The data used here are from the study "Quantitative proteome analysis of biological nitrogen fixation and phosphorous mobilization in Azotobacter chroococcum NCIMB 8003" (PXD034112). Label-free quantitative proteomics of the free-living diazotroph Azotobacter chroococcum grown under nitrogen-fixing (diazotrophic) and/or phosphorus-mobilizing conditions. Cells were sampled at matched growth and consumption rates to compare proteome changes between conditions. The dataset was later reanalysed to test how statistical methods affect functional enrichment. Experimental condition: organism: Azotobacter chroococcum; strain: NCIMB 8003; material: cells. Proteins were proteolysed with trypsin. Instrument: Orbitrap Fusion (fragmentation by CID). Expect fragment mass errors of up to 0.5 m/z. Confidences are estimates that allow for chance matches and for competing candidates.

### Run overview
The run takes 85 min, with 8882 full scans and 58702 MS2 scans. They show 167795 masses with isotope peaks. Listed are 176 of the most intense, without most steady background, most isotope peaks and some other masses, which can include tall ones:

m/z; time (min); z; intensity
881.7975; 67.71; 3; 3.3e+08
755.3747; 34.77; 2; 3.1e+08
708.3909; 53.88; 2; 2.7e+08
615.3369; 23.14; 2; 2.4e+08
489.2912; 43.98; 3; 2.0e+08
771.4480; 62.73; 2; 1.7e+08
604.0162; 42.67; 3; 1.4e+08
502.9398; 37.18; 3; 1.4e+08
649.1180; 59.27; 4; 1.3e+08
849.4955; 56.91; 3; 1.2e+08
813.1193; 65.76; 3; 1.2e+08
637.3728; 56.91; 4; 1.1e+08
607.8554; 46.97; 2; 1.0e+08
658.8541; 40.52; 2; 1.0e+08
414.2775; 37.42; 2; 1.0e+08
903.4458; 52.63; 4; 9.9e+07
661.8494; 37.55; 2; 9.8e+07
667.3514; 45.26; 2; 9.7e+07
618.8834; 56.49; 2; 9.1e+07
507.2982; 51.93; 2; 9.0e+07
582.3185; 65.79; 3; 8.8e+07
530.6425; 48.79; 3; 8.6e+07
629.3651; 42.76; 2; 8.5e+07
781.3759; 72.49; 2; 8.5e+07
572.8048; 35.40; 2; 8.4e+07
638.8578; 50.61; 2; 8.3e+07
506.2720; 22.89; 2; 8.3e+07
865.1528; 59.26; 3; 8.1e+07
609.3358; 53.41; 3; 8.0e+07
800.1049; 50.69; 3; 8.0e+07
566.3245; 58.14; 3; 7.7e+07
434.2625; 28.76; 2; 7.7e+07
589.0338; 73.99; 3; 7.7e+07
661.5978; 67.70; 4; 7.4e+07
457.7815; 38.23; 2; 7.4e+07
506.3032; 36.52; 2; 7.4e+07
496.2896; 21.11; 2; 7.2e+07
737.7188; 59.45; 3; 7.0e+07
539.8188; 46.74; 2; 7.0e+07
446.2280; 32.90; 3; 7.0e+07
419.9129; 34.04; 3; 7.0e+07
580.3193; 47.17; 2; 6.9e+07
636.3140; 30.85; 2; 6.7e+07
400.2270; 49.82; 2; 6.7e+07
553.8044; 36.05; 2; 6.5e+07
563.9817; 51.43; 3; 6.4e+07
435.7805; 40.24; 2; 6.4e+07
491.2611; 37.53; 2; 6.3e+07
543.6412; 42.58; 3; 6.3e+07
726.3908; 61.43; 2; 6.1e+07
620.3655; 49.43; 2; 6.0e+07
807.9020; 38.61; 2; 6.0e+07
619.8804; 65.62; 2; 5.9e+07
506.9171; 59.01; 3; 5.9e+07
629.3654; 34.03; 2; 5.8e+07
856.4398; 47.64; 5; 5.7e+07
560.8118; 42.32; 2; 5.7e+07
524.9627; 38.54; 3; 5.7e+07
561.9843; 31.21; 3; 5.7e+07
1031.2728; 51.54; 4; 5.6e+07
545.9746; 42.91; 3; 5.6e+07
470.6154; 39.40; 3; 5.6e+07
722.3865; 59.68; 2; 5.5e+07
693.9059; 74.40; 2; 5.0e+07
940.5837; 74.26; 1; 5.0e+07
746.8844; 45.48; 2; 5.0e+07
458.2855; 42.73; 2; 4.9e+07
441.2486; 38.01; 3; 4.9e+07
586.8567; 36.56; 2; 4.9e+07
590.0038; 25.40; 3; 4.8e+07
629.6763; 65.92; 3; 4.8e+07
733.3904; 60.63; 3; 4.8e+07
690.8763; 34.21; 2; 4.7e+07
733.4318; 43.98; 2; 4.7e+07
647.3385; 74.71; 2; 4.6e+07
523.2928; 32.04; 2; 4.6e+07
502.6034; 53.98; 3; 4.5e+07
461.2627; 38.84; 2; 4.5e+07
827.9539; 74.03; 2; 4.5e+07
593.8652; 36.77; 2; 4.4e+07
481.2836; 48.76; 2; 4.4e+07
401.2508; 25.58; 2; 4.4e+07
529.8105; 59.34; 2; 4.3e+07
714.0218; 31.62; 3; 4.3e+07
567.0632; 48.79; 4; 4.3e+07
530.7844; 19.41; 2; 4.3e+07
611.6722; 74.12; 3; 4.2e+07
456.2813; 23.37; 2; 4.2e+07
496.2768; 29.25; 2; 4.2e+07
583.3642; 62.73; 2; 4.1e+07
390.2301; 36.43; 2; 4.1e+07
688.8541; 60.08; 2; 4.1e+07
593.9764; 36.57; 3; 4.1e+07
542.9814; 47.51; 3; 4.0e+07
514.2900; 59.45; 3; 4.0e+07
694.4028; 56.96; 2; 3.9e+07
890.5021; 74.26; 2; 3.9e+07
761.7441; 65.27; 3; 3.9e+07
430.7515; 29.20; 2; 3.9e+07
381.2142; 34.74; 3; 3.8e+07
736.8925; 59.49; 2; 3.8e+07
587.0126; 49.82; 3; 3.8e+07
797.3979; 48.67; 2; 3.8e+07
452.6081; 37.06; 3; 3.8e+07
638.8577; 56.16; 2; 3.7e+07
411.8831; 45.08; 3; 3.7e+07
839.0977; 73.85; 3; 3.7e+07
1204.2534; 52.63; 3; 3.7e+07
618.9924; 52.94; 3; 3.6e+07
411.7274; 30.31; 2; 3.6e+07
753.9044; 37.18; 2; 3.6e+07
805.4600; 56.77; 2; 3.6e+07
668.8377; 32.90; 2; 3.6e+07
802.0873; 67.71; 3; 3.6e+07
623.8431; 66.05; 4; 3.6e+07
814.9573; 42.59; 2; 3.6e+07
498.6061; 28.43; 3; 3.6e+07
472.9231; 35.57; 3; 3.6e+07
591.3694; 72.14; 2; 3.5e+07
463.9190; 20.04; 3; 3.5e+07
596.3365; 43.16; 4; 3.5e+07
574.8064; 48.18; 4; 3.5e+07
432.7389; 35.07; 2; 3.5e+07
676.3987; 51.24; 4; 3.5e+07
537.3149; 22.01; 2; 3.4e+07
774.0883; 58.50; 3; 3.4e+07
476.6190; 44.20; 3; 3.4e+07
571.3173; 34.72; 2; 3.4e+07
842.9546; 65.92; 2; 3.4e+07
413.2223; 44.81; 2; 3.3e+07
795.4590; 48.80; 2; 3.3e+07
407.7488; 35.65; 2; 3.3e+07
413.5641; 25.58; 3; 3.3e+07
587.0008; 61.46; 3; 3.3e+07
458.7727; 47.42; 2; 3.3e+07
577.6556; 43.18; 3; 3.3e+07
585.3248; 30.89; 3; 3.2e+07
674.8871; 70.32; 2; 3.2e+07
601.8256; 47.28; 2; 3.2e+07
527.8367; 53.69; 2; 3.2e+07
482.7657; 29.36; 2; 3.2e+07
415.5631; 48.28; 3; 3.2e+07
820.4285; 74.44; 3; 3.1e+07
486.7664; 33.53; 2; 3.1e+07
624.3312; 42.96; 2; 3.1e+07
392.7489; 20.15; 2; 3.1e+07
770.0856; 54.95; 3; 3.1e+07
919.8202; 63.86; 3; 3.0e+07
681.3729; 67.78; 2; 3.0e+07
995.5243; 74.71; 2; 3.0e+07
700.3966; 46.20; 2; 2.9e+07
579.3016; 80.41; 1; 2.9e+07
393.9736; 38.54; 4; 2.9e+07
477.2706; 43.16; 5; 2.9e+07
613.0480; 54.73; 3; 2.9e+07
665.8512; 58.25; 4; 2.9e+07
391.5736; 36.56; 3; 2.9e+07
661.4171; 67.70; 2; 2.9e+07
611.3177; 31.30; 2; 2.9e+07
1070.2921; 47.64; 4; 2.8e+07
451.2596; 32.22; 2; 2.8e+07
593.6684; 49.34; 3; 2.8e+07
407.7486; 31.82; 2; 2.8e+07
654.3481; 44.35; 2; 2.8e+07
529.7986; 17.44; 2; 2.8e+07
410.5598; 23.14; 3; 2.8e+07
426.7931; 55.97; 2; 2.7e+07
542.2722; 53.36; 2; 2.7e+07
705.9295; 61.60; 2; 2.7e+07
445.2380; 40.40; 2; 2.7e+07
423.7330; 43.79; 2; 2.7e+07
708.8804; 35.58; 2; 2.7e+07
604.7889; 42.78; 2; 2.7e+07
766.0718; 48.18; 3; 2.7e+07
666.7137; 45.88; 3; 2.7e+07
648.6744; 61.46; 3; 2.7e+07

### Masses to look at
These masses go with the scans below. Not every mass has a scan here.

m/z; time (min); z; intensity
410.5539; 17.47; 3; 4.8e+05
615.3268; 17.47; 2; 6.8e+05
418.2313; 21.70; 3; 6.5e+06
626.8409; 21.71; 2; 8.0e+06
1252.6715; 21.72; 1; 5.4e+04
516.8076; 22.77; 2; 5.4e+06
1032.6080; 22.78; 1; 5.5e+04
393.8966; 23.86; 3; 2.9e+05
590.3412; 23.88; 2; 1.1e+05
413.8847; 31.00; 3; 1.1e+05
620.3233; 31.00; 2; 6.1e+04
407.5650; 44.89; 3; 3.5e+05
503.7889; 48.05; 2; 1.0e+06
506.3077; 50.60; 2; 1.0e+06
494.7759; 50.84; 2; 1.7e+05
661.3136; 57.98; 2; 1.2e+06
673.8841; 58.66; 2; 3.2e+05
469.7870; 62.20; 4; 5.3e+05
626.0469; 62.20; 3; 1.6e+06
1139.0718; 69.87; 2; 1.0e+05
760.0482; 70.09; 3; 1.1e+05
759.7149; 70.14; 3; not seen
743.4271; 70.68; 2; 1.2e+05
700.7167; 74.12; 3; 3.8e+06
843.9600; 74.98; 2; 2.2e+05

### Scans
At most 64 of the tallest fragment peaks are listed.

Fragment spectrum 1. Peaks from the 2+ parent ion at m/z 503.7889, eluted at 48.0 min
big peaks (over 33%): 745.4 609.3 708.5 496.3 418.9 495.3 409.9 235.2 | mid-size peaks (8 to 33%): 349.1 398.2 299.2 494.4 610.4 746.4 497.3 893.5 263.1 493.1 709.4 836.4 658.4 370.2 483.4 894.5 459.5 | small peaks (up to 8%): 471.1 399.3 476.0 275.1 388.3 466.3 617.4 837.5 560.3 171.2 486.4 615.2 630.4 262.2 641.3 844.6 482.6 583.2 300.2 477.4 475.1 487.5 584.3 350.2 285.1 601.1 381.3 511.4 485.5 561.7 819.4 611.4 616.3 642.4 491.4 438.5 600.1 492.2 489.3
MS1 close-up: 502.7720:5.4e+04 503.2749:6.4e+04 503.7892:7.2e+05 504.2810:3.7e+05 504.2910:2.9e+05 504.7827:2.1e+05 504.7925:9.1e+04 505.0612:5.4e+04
Ranking:
  LGQVLFSDK, 99%
Ions assigned: {"171.2": "b2", "262.2": "y2", "299.2": "b3", "349.1": "y3", "350.2": "y3 iso1", "370.2": "a4", "381.3": "b4-NH3", "398.2": "b4", "399.3": "b4 iso1", "418.9": "y7²⁺", "483.4": "a5", "496.3": "y4", "497.3": "y4 iso1", "511.4": "b5", "609.3": "y5", "610.4": "y5 iso1", "630.4": "a6", "658.4": "b6", "708.5": "y6", "709.4": "y6 iso1", "745.4": "b7", "746.4": "b7 iso1", "819.4": "y7-NH3", "836.4": "y7", "837.5": "y7 iso1", "893.5": "y8", "894.5": "y8 iso1"}

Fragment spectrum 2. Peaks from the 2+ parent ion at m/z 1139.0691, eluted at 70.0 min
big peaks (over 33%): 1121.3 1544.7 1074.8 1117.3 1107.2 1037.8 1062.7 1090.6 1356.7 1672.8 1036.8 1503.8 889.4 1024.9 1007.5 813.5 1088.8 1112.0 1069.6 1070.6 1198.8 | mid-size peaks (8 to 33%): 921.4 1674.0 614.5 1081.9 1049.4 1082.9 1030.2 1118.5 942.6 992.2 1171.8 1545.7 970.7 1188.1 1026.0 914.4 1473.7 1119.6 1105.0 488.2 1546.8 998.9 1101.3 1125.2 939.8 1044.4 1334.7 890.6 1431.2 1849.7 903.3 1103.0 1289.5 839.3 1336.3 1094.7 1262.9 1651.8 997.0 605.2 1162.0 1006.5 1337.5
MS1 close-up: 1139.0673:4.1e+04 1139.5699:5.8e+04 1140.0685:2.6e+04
Ranking:
  SM[Oxidation]GVDVQGMSAEQGAQAALAAIR, 90%
Ions assigned: {"488.2": "b5-H2O", "605.2": "b6", "614.5": "y6", "813.5": "y8", "903.3": "b9-H2O", "921.4": "b9", "1069.6": "y11", "1198.8": "y12", "1356.7": "y14", "1544.7": "y16", "1545.7": "y16 iso1", "1672.8": "y17"}

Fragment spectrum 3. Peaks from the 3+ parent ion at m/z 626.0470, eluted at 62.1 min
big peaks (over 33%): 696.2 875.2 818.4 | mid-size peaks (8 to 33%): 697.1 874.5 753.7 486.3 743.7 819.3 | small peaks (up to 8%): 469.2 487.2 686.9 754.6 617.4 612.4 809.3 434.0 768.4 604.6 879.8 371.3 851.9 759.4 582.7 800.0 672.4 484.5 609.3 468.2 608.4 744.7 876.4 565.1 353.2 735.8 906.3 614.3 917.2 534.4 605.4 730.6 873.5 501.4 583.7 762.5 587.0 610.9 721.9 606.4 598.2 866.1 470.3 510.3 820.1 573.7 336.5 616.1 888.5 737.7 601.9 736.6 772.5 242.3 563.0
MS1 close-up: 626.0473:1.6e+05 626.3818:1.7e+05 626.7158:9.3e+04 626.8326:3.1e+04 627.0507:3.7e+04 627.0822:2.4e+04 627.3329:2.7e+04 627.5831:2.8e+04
Ranking:
  KLEDPQVAELLRPLVR, 99%
Ions assigned: {"353.2": "b3-H2O", "371.3": "b3", "469.2": "b4-NH3", "470.3": "b4-NH3 iso1", "484.5": "y4", "486.3": "b4", "487.2": "b4 iso1", "696.2": "y12²⁺", "753.7": "y13²⁺ or y6", "818.4": "y14²⁺", "874.5": "y15²⁺"}

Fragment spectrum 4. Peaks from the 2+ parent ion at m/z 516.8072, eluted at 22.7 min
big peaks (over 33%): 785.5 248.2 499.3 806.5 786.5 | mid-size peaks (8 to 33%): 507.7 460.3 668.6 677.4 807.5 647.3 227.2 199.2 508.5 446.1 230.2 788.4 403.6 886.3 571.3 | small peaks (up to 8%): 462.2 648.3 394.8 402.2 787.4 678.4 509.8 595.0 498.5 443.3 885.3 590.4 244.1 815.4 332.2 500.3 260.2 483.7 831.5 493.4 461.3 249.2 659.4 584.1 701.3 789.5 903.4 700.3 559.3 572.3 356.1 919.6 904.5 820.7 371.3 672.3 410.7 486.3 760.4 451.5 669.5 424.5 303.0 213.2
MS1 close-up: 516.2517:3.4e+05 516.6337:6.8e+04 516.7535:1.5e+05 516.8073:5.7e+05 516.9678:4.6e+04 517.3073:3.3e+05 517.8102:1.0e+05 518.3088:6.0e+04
Ranking:
  ILESKVDTK, 99%
Ions assigned: {"199.2": "a2", "227.2": "b2", "230.2": "y2-H2O", "248.2": "y2", "403.6": "y7²⁺", "443.3": "b4", "460.3": "y8²⁺", "462.2": "y4", "507.7": "parent-H2O²⁺", "571.3": "b5", "590.4": "y5", "659.4": "y6-H2O", "677.4": "y6", "678.4": "y6 iso1", "785.5": "b7", "786.5": "b7 iso1", "788.4": "y7-H2O", "806.5": "y7", "807.5": "y7 iso1"}

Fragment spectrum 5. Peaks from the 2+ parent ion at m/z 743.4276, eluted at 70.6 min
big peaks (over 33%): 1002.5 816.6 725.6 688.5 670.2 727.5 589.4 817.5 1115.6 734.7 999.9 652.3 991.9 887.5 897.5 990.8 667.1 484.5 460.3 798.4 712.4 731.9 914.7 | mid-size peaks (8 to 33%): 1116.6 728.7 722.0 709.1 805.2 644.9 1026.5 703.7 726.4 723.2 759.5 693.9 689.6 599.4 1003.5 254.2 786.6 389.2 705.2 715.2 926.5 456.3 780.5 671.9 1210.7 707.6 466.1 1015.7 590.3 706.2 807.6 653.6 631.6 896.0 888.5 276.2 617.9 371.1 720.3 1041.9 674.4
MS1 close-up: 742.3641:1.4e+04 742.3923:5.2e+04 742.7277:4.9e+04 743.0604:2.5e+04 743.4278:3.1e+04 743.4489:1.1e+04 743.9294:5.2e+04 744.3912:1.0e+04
Ranking:
  GTLVLDAGAVEALTR, 99%
Ions assigned: {"254.2": "b3-H2O", "276.2": "y2", "371.1": "b4", "389.2": "y3", "456.3": "a5", "460.3": "y4", "484.5": "b5", "589.4": "y5", "590.3": "y5 iso1", "599.4": "b6", "652.3": "b7-H2O", "670.2": "b7", "688.5": "y6", "689.6": "y6 iso1", "715.2": "y14²⁺", "727.5": "b8", "728.7": "b8 iso1", "734.7": "parent-H2O²⁺", "759.5": "y7", "780.5": "b9-H2O", "798.4": "b9", "816.6": "y8", "817.5": "y8 iso1", "887.5": "y9", "888.5": "y9 iso1", "897.5": "b10", "1002.5": "y10", "1003.5": "y10 iso1", "1026.5": "b11", "1115.6": "y11", "1116.6": "y11 iso1", "1210.7": "b13"}

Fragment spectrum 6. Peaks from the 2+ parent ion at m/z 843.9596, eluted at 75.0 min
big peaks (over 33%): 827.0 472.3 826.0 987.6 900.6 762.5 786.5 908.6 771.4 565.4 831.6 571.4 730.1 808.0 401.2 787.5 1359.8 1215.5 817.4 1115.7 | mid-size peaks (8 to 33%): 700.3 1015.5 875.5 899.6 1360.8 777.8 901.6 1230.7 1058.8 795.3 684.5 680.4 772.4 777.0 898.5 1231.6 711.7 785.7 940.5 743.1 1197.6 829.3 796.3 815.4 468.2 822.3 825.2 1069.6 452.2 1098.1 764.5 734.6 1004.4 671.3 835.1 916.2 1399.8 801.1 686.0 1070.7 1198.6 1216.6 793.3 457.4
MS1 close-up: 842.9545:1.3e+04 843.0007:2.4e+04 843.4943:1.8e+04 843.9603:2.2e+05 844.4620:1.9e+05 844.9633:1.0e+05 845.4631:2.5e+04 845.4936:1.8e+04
Ranking:
  DLVEDGASESLVALLR, 99%
Ions assigned: {"401.2": "y3", "457.4": "b4", "472.3": "y4", "571.4": "y5", "680.4": "y13²⁺", "684.5": "y6", "700.3": "b7", "730.1": "y14²⁺", "771.4": "y7", "772.4": "y7 iso1", "786.5": "y15²⁺", "835.1": "parent-H2O²⁺", "900.6": "y8", "901.6": "y8 iso1", "987.6": "y9", "1115.7": "y11", "1197.6": "b12-H2O", "1198.6": "b12-H2O iso1", "1215.5": "b12", "1216.6": "b12 iso1", "1230.7": "y12", "1231.6": "y12 iso1", "1359.8": "y13", "1360.8": "y13 iso1", "1399.8": "b14"}

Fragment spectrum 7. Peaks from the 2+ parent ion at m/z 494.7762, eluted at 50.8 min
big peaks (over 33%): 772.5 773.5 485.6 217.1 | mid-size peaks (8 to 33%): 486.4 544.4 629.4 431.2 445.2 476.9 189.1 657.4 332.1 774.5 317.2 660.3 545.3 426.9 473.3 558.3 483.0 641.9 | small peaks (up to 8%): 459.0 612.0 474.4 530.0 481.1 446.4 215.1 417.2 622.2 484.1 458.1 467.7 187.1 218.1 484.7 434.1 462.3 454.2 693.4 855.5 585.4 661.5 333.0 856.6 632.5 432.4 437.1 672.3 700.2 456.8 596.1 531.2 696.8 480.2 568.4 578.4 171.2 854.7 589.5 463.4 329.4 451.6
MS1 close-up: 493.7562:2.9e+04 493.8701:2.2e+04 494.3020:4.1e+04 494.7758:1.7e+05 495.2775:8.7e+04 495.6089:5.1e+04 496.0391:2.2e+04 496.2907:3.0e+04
Ranking:
  SEDLLNGLK, 99%
Ions assigned: {"189.1": "a2", "217.1": "b2", "317.2": "y3", "332.1": "b3", "417.2": "a4", "431.2": "y4", "432.4": "y4 iso1", "445.2": "b4", "446.4": "b4 iso1", "485.6": "parent-H2O²⁺", "544.4": "y5", "545.3": "y5 iso1", "558.3": "b5", "657.4": "y6", "672.3": "b6", "772.5": "y7", "773.5": "y7 iso1"}

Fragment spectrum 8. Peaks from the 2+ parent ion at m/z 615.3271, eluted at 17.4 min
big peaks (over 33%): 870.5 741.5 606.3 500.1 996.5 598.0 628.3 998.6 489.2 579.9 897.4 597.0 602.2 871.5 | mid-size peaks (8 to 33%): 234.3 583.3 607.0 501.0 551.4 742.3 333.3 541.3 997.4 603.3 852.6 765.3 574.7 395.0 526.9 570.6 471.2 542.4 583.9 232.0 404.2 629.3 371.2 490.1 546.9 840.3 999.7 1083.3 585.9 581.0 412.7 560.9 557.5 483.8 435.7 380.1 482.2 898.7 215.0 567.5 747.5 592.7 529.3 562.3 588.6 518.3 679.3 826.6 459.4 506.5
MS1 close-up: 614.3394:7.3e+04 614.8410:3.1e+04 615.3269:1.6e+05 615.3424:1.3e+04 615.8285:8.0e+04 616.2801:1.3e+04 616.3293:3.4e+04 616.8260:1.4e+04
Ranking:
  AC[Carbamidomethyl]KEISHAVSK, 99%
Ions assigned: {"232.0": "b2", "234.3": "y2", "333.3": "y3", "404.2": "y4", "435.7": "y8²⁺", "471.2": "b4-H2O", "489.2": "b4", "490.1": "b4 iso1", "500.1": "y9²⁺", "541.3": "y5", "579.9": "y10²⁺", "602.2": "b5", "606.3": "parent-H2O²⁺", "628.3": "y6", "629.3": "y6 iso1", "741.5": "y7", "742.3": "y7 iso1", "870.5": "y8", "871.5": "y8 iso1", "897.4": "b8", "996.5": "b9", "997.4": "b9 iso1", "998.6": "y9", "999.7": "y9 iso1"}

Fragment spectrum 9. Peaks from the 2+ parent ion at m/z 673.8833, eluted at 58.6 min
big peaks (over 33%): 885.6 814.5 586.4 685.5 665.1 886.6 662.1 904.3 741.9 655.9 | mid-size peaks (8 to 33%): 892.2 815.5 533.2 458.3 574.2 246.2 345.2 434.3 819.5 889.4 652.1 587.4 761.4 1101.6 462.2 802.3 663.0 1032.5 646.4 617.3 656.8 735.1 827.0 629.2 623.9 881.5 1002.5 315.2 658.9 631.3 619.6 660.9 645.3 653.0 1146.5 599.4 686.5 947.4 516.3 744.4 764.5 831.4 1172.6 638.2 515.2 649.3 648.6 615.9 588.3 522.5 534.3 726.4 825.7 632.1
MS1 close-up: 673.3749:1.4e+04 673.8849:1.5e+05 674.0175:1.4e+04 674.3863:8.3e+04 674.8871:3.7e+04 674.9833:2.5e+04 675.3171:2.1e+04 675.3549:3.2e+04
Ranking:
  LSNFAEVQLVAR, 99%
Ions assigned: {"246.2": "y2", "315.2": "b3", "345.2": "y3", "434.3": "a4", "458.3": "y4", "462.2": "b4", "515.2": "b5-H2O", "516.3": "b5-NH3", "533.2": "b5", "534.3": "b5 iso1", "586.4": "y5", "587.4": "y5 iso1", "617.3": "y11²⁺", "645.3": "b6-NH3", "665.1": "parent-H2O²⁺", "685.5": "y6", "686.5": "y6 iso1", "744.4": "b7-NH3", "761.4": "b7", "814.5": "y7", "815.5": "y7 iso1", "885.6": "y8", "886.6": "y8 iso1", "889.4": "b8", "1002.5": "b9", "1032.5": "y9", "1101.6": "b10", "1146.5": "y10", "1172.6": "b11"}

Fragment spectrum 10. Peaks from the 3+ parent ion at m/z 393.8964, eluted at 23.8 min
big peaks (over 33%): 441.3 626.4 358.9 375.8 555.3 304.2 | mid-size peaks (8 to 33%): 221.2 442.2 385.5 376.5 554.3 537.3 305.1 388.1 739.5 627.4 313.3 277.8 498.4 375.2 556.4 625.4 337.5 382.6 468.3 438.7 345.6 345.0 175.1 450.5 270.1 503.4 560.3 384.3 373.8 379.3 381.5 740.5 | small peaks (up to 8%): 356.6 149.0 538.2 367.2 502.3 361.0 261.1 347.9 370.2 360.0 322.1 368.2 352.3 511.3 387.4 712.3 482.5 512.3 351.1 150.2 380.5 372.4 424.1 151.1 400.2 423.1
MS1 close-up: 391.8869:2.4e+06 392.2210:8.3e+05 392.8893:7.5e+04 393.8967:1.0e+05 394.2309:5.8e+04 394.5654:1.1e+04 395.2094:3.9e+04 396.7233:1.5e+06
Ranking:
  RLPTSALHER, 99%
Ions assigned: {"175.1": "y1", "221.2": "y3²⁺", "270.1": "b2", "277.8": "y4²⁺", "304.2": "y2", "313.3": "y5²⁺", "367.2": "b3", "370.2": "b7²⁺", "388.1": "parent-H2O³⁺", "438.7": "b8²⁺", "441.3": "y3", "442.2": "y3 iso1", "468.3": "b4", "503.4": "b9²⁺ or y9-H2O²⁺", "537.3": "y4-NH3 or b5-H2O", "554.3": "y4", "555.3": "b5", "556.4": "b5 iso1", "625.4": "y5", "626.4": "b6", "627.4": "b6 iso1", "712.3": "y6", "739.5": "b7", "740.5": "b7 iso1"}

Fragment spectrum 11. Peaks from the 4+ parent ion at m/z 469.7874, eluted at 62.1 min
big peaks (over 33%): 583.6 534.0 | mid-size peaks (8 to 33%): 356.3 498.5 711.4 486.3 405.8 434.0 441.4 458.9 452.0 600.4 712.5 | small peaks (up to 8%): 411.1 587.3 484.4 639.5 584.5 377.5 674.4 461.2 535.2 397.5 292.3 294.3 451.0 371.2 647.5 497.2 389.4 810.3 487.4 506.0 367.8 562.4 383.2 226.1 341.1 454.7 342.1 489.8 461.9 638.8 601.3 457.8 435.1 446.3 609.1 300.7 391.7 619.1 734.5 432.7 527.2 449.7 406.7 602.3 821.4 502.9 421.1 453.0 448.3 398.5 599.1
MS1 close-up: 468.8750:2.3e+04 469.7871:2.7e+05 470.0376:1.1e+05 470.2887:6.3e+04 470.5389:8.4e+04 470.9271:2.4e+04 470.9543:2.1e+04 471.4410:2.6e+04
The same neutral mass as scan 3, in a different charge state and at about the same time. Shared peaks include that scan's b3, b4 and y4.
Ranking:
  KLEDPQVAELLRPLVR, 99%
Ions assigned: {"356.3": "b6²⁺ or y9³⁺", "371.2": "b3", "405.8": "b7²⁺", "434.0": "y7²⁺", "441.4": "b8²⁺", "484.4": "y4", "486.3": "b4", "487.4": "b4 iso1", "498.5": "y8²⁺", "534.0": "y9²⁺", "583.6": "y10²⁺ or y15³⁺", "711.4": "b6", "712.5": "b6 iso1"}

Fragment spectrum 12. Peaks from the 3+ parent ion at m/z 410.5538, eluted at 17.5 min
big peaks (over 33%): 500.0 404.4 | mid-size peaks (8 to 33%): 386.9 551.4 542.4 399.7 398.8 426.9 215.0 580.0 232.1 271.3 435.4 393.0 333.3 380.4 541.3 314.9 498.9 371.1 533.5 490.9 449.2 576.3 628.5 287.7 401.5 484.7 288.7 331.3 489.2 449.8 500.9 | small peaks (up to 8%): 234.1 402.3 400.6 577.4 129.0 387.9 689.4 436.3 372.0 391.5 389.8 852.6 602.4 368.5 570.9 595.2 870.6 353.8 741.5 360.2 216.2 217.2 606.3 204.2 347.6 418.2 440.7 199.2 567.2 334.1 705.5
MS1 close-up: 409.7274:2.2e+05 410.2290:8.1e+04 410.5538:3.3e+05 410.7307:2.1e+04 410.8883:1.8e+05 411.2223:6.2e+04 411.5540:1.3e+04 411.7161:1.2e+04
Same neutral mass as scan 8, at another charge and at about the same time. Shared peaks include scan 8's y3, y4, y5, y6, y7, y8, y9²⁺ and y10²⁺.
Ranking:
  AC[Carbamidomethyl]KEISHAVSK, 99%
Ions assigned: {"204.2": "a2", "232.1": "b2", "271.3": "y5²⁺", "314.9": "y6²⁺", "333.3": "y3", "360.2": "b3", "386.9": "y10³⁺", "404.4": "y4", "426.9": "y8-H2O²⁺", "449.2": "b8²⁺", "489.2": "b4", "498.9": "b9²⁺", "500.0": "y9²⁺", "533.5": "b10-H2O²⁺", "541.3": "y5", "542.4": "b10²⁺", "580.0": "y10²⁺", "602.4": "b5", "628.5": "y6", "689.4": "b6", "741.5": "y7", "870.6": "y8"}

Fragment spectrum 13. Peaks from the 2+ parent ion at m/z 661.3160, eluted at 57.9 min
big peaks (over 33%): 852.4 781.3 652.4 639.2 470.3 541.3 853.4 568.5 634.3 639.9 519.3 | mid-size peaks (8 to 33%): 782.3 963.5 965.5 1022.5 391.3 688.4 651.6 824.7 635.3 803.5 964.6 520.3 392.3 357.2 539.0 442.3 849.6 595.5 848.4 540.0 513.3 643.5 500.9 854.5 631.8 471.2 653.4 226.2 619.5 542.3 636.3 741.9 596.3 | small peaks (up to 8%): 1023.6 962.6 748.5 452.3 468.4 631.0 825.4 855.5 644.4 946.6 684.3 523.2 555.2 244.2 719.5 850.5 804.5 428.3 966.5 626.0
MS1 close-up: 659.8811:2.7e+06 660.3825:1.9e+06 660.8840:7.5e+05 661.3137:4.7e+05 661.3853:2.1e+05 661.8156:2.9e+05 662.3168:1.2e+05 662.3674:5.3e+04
Ranking:
  ADLGLAFDGDGDR, 75%
  ADLGIAFDGDGDR, 20%
Mass alone cannot separate the I and L versions.
Ions assigned under the best match: {"357.2": "b4", "391.3": "y7²⁺", "442.3": "a5", "452.3": "b5-H2O", "470.3": "b5", "471.2": "b5 iso1", "519.3": "y5", "523.2": "b6-H2O", "541.3": "b6", "542.3": "b6 iso1", "568.5": "y11²⁺", "626.0": "y12²⁺", "634.3": "y6", "635.3": "y6 iso1", "652.4": "parent-H2O²⁺", "688.4": "b7", "781.3": "y7", "782.3": "y7 iso1", "803.5": "b8", "804.5": "b8 iso1", "852.4": "y8", "853.4": "y8 iso1", "965.5": "y9", "966.5": "y9 iso1", "1022.5": "y10", "1023.6": "y10 iso1"}

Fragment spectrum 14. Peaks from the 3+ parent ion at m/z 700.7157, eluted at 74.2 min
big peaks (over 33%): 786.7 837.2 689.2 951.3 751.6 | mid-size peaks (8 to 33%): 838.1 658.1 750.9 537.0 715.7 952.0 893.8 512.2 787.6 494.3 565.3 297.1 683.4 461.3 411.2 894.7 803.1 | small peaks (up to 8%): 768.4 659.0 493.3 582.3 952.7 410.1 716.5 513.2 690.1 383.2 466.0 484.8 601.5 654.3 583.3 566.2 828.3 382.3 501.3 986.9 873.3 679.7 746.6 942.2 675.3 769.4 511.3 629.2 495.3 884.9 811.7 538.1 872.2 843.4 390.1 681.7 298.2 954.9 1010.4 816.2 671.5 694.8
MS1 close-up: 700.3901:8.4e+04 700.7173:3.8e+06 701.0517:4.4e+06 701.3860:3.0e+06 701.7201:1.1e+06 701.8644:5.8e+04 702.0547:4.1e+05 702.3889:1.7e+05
Ranking:
  QADLTAADLEAAVRTIAGSAR, 99%
Ions assigned: {"297.1": "b3-H2O", "390.1": "y4", "411.2": "b4-NH3", "461.3": "y5", "512.2": "b5-NH3", "513.2": "b5-NH3 iso1", "537.0": "y11²⁺", "582.3": "b6-H2O", "601.5": "y12²⁺", "654.3": "b7-NH3", "658.1": "y13²⁺ or y20³⁺", "671.5": "b7", "675.3": "y7", "715.7": "y14²⁺", "750.9": "y15²⁺", "768.4": "b8-H2O", "786.7": "y16²⁺", "837.2": "y17²⁺", "893.8": "y18²⁺", "951.3": "y19²⁺"}

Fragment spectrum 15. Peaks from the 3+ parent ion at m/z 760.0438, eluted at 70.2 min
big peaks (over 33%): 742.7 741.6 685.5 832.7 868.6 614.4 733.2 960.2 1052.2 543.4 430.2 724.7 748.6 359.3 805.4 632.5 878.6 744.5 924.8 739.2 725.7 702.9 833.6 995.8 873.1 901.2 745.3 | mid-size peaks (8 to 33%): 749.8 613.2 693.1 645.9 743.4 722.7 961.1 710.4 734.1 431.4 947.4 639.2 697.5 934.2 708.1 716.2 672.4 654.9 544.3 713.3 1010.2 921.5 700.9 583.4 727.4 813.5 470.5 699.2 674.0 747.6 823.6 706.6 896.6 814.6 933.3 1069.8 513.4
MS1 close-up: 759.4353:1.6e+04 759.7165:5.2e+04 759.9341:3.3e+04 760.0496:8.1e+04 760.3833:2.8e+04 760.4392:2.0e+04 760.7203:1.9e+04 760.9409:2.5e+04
Compared with scan 2, this peptide measures about 0.99 Da heavier. Shared peaks include that scan's y6, y8 and y11.
Ranking:
  SM[Oxidation]GVDVQ[Deamidated]GMSAEQGAQAALAAIR, 70%
  SM[Oxidation]GVDVQGMSAEQ[Deamidated]GAQAALAAIR, 10%
  SM[Oxidation]GVDVQGMSAEQGAQ[Deamidated]AALAAIR, 5%
Ions assigned under the best match: {"359.3": "y3", "430.2": "y4", "543.4": "y5", "544.3": "y5 iso1", "614.4": "y6", "685.5": "y7", "744.5": "y15²⁺", "813.5": "y8", "868.6": "b18²⁺", "995.8": "b21²⁺", "1069.8": "y11"}

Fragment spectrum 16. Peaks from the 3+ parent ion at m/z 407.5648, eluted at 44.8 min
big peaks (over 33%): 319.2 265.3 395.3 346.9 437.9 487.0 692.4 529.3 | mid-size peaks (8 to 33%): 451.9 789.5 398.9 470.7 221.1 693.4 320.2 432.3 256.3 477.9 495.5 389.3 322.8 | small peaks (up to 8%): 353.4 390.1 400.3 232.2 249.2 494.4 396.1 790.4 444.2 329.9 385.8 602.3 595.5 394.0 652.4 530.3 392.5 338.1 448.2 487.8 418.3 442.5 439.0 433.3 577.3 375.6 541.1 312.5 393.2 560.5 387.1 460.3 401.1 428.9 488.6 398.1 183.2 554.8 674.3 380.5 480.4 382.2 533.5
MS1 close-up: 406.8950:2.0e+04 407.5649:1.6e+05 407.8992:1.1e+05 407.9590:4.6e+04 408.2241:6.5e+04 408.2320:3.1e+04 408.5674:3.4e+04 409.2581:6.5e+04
Ranking:
  TFKVTDPLSGR, 99%
Ions assigned: {"221.1": "a2", "232.2": "y2", "249.2": "b2", "256.3": "y5-H2O²⁺", "265.3": "y5²⁺", "319.2": "y3", "322.8": "y6²⁺", "346.9": "b6²⁺", "395.3": "b7²⁺", "432.3": "y4", "433.3": "y4 iso1", "451.9": "b8²⁺", "477.9": "y9-H2O²⁺", "487.0": "y9²⁺", "495.5": "b9²⁺", "529.3": "y5", "530.3": "y5 iso1", "577.3": "b5", "692.4": "b6", "693.4": "b6 iso1", "789.5": "b7", "790.4": "b7 iso1"}

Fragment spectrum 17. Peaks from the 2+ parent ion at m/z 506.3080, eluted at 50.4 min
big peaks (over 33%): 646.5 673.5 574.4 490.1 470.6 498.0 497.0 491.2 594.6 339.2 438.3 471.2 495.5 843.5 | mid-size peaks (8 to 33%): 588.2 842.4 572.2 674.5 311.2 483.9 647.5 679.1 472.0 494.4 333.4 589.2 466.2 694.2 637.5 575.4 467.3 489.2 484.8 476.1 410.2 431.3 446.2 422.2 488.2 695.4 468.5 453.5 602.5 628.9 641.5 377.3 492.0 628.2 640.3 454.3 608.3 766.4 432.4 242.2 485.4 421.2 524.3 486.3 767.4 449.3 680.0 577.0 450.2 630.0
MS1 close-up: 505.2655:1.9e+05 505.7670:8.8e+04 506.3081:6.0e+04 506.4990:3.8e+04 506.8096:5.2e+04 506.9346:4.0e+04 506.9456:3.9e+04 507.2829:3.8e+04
Ranking:
  APGIVGAITGR, 99%
Ions assigned: {"311.2": "a4", "339.2": "b4", "438.3": "b5", "446.2": "y4", "497.0": "parent-H2O²⁺", "574.4": "y6", "575.4": "y6 iso1", "673.5": "y7", "674.5": "y7 iso1", "843.5": "y9"}

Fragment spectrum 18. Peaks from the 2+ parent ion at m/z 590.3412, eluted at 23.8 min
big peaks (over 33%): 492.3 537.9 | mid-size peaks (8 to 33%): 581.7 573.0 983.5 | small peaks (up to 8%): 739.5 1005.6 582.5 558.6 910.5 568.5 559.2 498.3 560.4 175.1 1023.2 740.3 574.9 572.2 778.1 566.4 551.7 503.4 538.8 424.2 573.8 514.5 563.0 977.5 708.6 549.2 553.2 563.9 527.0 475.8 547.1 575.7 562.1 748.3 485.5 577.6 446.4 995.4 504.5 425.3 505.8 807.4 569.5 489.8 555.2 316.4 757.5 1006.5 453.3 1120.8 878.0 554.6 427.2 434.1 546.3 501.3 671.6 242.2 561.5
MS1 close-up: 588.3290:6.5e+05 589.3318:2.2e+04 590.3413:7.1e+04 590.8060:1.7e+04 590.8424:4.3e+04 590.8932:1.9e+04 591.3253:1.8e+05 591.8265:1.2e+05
Ranking:
  RLPTSALHER, 98%
Ions assigned: {"175.1": "y1", "424.2": "y3-NH3", "739.5": "b7", "910.5": "y8"}

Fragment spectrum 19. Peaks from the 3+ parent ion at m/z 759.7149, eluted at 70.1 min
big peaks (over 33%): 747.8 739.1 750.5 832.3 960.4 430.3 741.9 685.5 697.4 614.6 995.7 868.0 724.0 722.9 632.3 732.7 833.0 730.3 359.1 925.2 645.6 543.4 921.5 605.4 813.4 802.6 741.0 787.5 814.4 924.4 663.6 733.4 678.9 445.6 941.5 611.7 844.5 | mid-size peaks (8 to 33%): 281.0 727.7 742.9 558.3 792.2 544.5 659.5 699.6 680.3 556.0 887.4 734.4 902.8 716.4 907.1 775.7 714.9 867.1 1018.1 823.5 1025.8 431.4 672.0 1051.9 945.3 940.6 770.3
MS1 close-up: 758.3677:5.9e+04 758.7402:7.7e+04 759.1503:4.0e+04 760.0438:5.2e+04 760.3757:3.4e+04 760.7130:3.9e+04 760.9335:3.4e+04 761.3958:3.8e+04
The same neutral mass as scan 2, at another charge and at about the same time. Recurring here: that scan's b6, b9, y6 and y8.
Ranking:
  SM[Oxidation]GVDVQGMSAEQGAQAALAAIR, 85%
Ions assigned: {"359.1": "y3", "430.3": "y4", "431.4": "y4 iso1", "543.4": "y5", "605.4": "b6", "614.6": "y6", "678.9": "y14²⁺", "685.5": "y7", "697.4": "b14²⁺", "716.4": "b7-NH3", "732.7": "b15²⁺", "813.4": "y8", "823.5": "b17-H2O²⁺", "832.3": "b17²⁺", "868.0": "b18²⁺", "921.5": "b9", "924.4": "b19²⁺", "941.5": "y10", "960.4": "b20²⁺", "995.7": "b21²⁺", "1051.9": "b22²⁺"}

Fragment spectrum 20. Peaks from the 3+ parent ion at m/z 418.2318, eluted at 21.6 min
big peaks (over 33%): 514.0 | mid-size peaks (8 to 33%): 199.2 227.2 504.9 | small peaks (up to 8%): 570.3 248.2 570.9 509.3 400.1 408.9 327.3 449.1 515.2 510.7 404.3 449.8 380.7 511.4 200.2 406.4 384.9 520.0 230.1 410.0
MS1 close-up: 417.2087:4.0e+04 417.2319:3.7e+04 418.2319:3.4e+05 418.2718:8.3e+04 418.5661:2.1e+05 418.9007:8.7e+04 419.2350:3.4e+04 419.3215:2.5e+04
Ranking:
  LIEEDGGKVHR, 99%
Ions assigned: {"199.2": "a2", "227.2": "b2", "327.3": "y6²⁺", "449.1": "y8²⁺", "504.9": "y9-H2O²⁺", "514.0": "y9²⁺", "570.3": "y10²⁺"}

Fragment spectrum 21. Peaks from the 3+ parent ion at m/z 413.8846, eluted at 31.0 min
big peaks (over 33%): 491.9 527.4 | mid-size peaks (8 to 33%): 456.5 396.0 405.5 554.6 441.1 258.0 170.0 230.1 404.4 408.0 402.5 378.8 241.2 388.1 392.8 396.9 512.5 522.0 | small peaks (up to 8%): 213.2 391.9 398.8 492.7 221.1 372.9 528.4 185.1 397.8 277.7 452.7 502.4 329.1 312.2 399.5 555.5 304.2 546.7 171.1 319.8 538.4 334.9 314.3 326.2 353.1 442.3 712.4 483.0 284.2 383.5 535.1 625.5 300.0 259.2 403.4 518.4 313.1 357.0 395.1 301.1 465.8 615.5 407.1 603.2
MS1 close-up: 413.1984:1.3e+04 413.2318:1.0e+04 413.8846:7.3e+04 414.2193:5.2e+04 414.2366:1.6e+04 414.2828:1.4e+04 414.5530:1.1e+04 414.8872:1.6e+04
Ranking:
  WAAAQSALHER, 99%
Ions assigned: {"230.1": "a2", "258.0": "b2", "329.1": "b3", "408.0": "parent-H2O³⁺", "441.1": "y3", "442.3": "y3 iso1", "456.5": "y8²⁺", "491.9": "y9²⁺", "527.4": "y10²⁺", "712.4": "y6"}

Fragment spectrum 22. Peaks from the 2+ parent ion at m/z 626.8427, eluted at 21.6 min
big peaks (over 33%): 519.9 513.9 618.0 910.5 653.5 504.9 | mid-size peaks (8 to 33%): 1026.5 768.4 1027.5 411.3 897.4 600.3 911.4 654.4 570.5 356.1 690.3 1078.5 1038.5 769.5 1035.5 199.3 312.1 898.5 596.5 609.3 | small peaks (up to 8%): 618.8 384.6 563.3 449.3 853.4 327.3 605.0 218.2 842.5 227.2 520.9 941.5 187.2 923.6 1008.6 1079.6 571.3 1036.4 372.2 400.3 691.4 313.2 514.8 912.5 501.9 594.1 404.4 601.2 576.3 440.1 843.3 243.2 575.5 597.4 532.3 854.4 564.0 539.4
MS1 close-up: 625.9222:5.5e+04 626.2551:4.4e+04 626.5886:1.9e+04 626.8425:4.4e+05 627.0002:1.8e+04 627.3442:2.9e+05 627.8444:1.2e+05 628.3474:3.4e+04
The same neutral mass as scan 20, at another charge and at about the same time. Shared peaks include that scan's b2, y6²⁺, y8²⁺, y9²⁺ and y10²⁺.
Ranking:
  LIEEDGGKVHR, 99%
Ions assigned: {"199.3": "a2", "227.2": "b2", "312.1": "y2", "327.3": "y6²⁺", "356.1": "b3", "411.3": "y3", "449.3": "y8²⁺", "504.9": "y9-H2O²⁺", "513.9": "y9²⁺", "539.4": "y4", "570.5": "y10²⁺", "596.5": "y5", "597.4": "y5 iso1", "600.3": "b5", "601.2": "b5 iso1", "618.0": "parent-H2O²⁺", "653.5": "y6", "654.4": "y6 iso1", "768.4": "y7", "769.5": "y7 iso1", "842.5": "b8", "843.3": "b8 iso1", "897.4": "y8", "898.5": "y8 iso1", "923.6": "b9-H2O", "941.5": "b9", "1008.6": "y9-H2O", "1026.5": "y9", "1027.5": "y9 iso1", "1078.5": "b10", "1079.6": "b10 iso1"}

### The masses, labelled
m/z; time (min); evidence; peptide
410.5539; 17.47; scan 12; AC[Carbamidomethyl]KEISHAVSK
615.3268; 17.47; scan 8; AC[Carbamidomethyl]KEISHAVSK
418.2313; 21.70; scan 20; LIEEDGGKVHR
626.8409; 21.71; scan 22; LIEEDGGKVHR
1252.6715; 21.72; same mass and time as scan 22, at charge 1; LIEEDGGKVHR
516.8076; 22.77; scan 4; ILESKVDTK
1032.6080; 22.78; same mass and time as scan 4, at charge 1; ILESKVDTK
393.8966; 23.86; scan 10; RLPTSALHER
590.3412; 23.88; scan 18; RLPTSALHER
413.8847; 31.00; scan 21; WAAAQSALHER
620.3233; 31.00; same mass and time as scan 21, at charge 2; WAAAQSALHER
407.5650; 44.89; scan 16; TFKVTDPLSGR
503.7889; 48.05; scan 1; LGQVLFSDK
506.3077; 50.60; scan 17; APGIVGAITGR
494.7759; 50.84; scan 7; SEDLLNGLK
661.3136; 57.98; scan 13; ADLGLAFDGDGDR (I or L uncertain)
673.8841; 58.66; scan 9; LSNFAEVQLVAR
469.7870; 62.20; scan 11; KLEDPQVAELLRPLVR
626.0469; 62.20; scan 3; KLEDPQVAELLRPLVR
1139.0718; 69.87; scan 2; SM[Oxidation]GVDVQGMSAEQGAQAALAAIR
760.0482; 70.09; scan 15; SM[Oxidation]GVDVQ[Deamidated]GMSAEQGAQAALAAIR (uncertain)
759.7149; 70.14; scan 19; SM[Oxidation]GVDVQGMSAEQGAQAALAAIR
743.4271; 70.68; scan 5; GTLVLDAGAVEALTR
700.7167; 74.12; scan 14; QADLTAADLEAAVRTIAGSAR
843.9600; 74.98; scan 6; DLVEDGASESLVALLR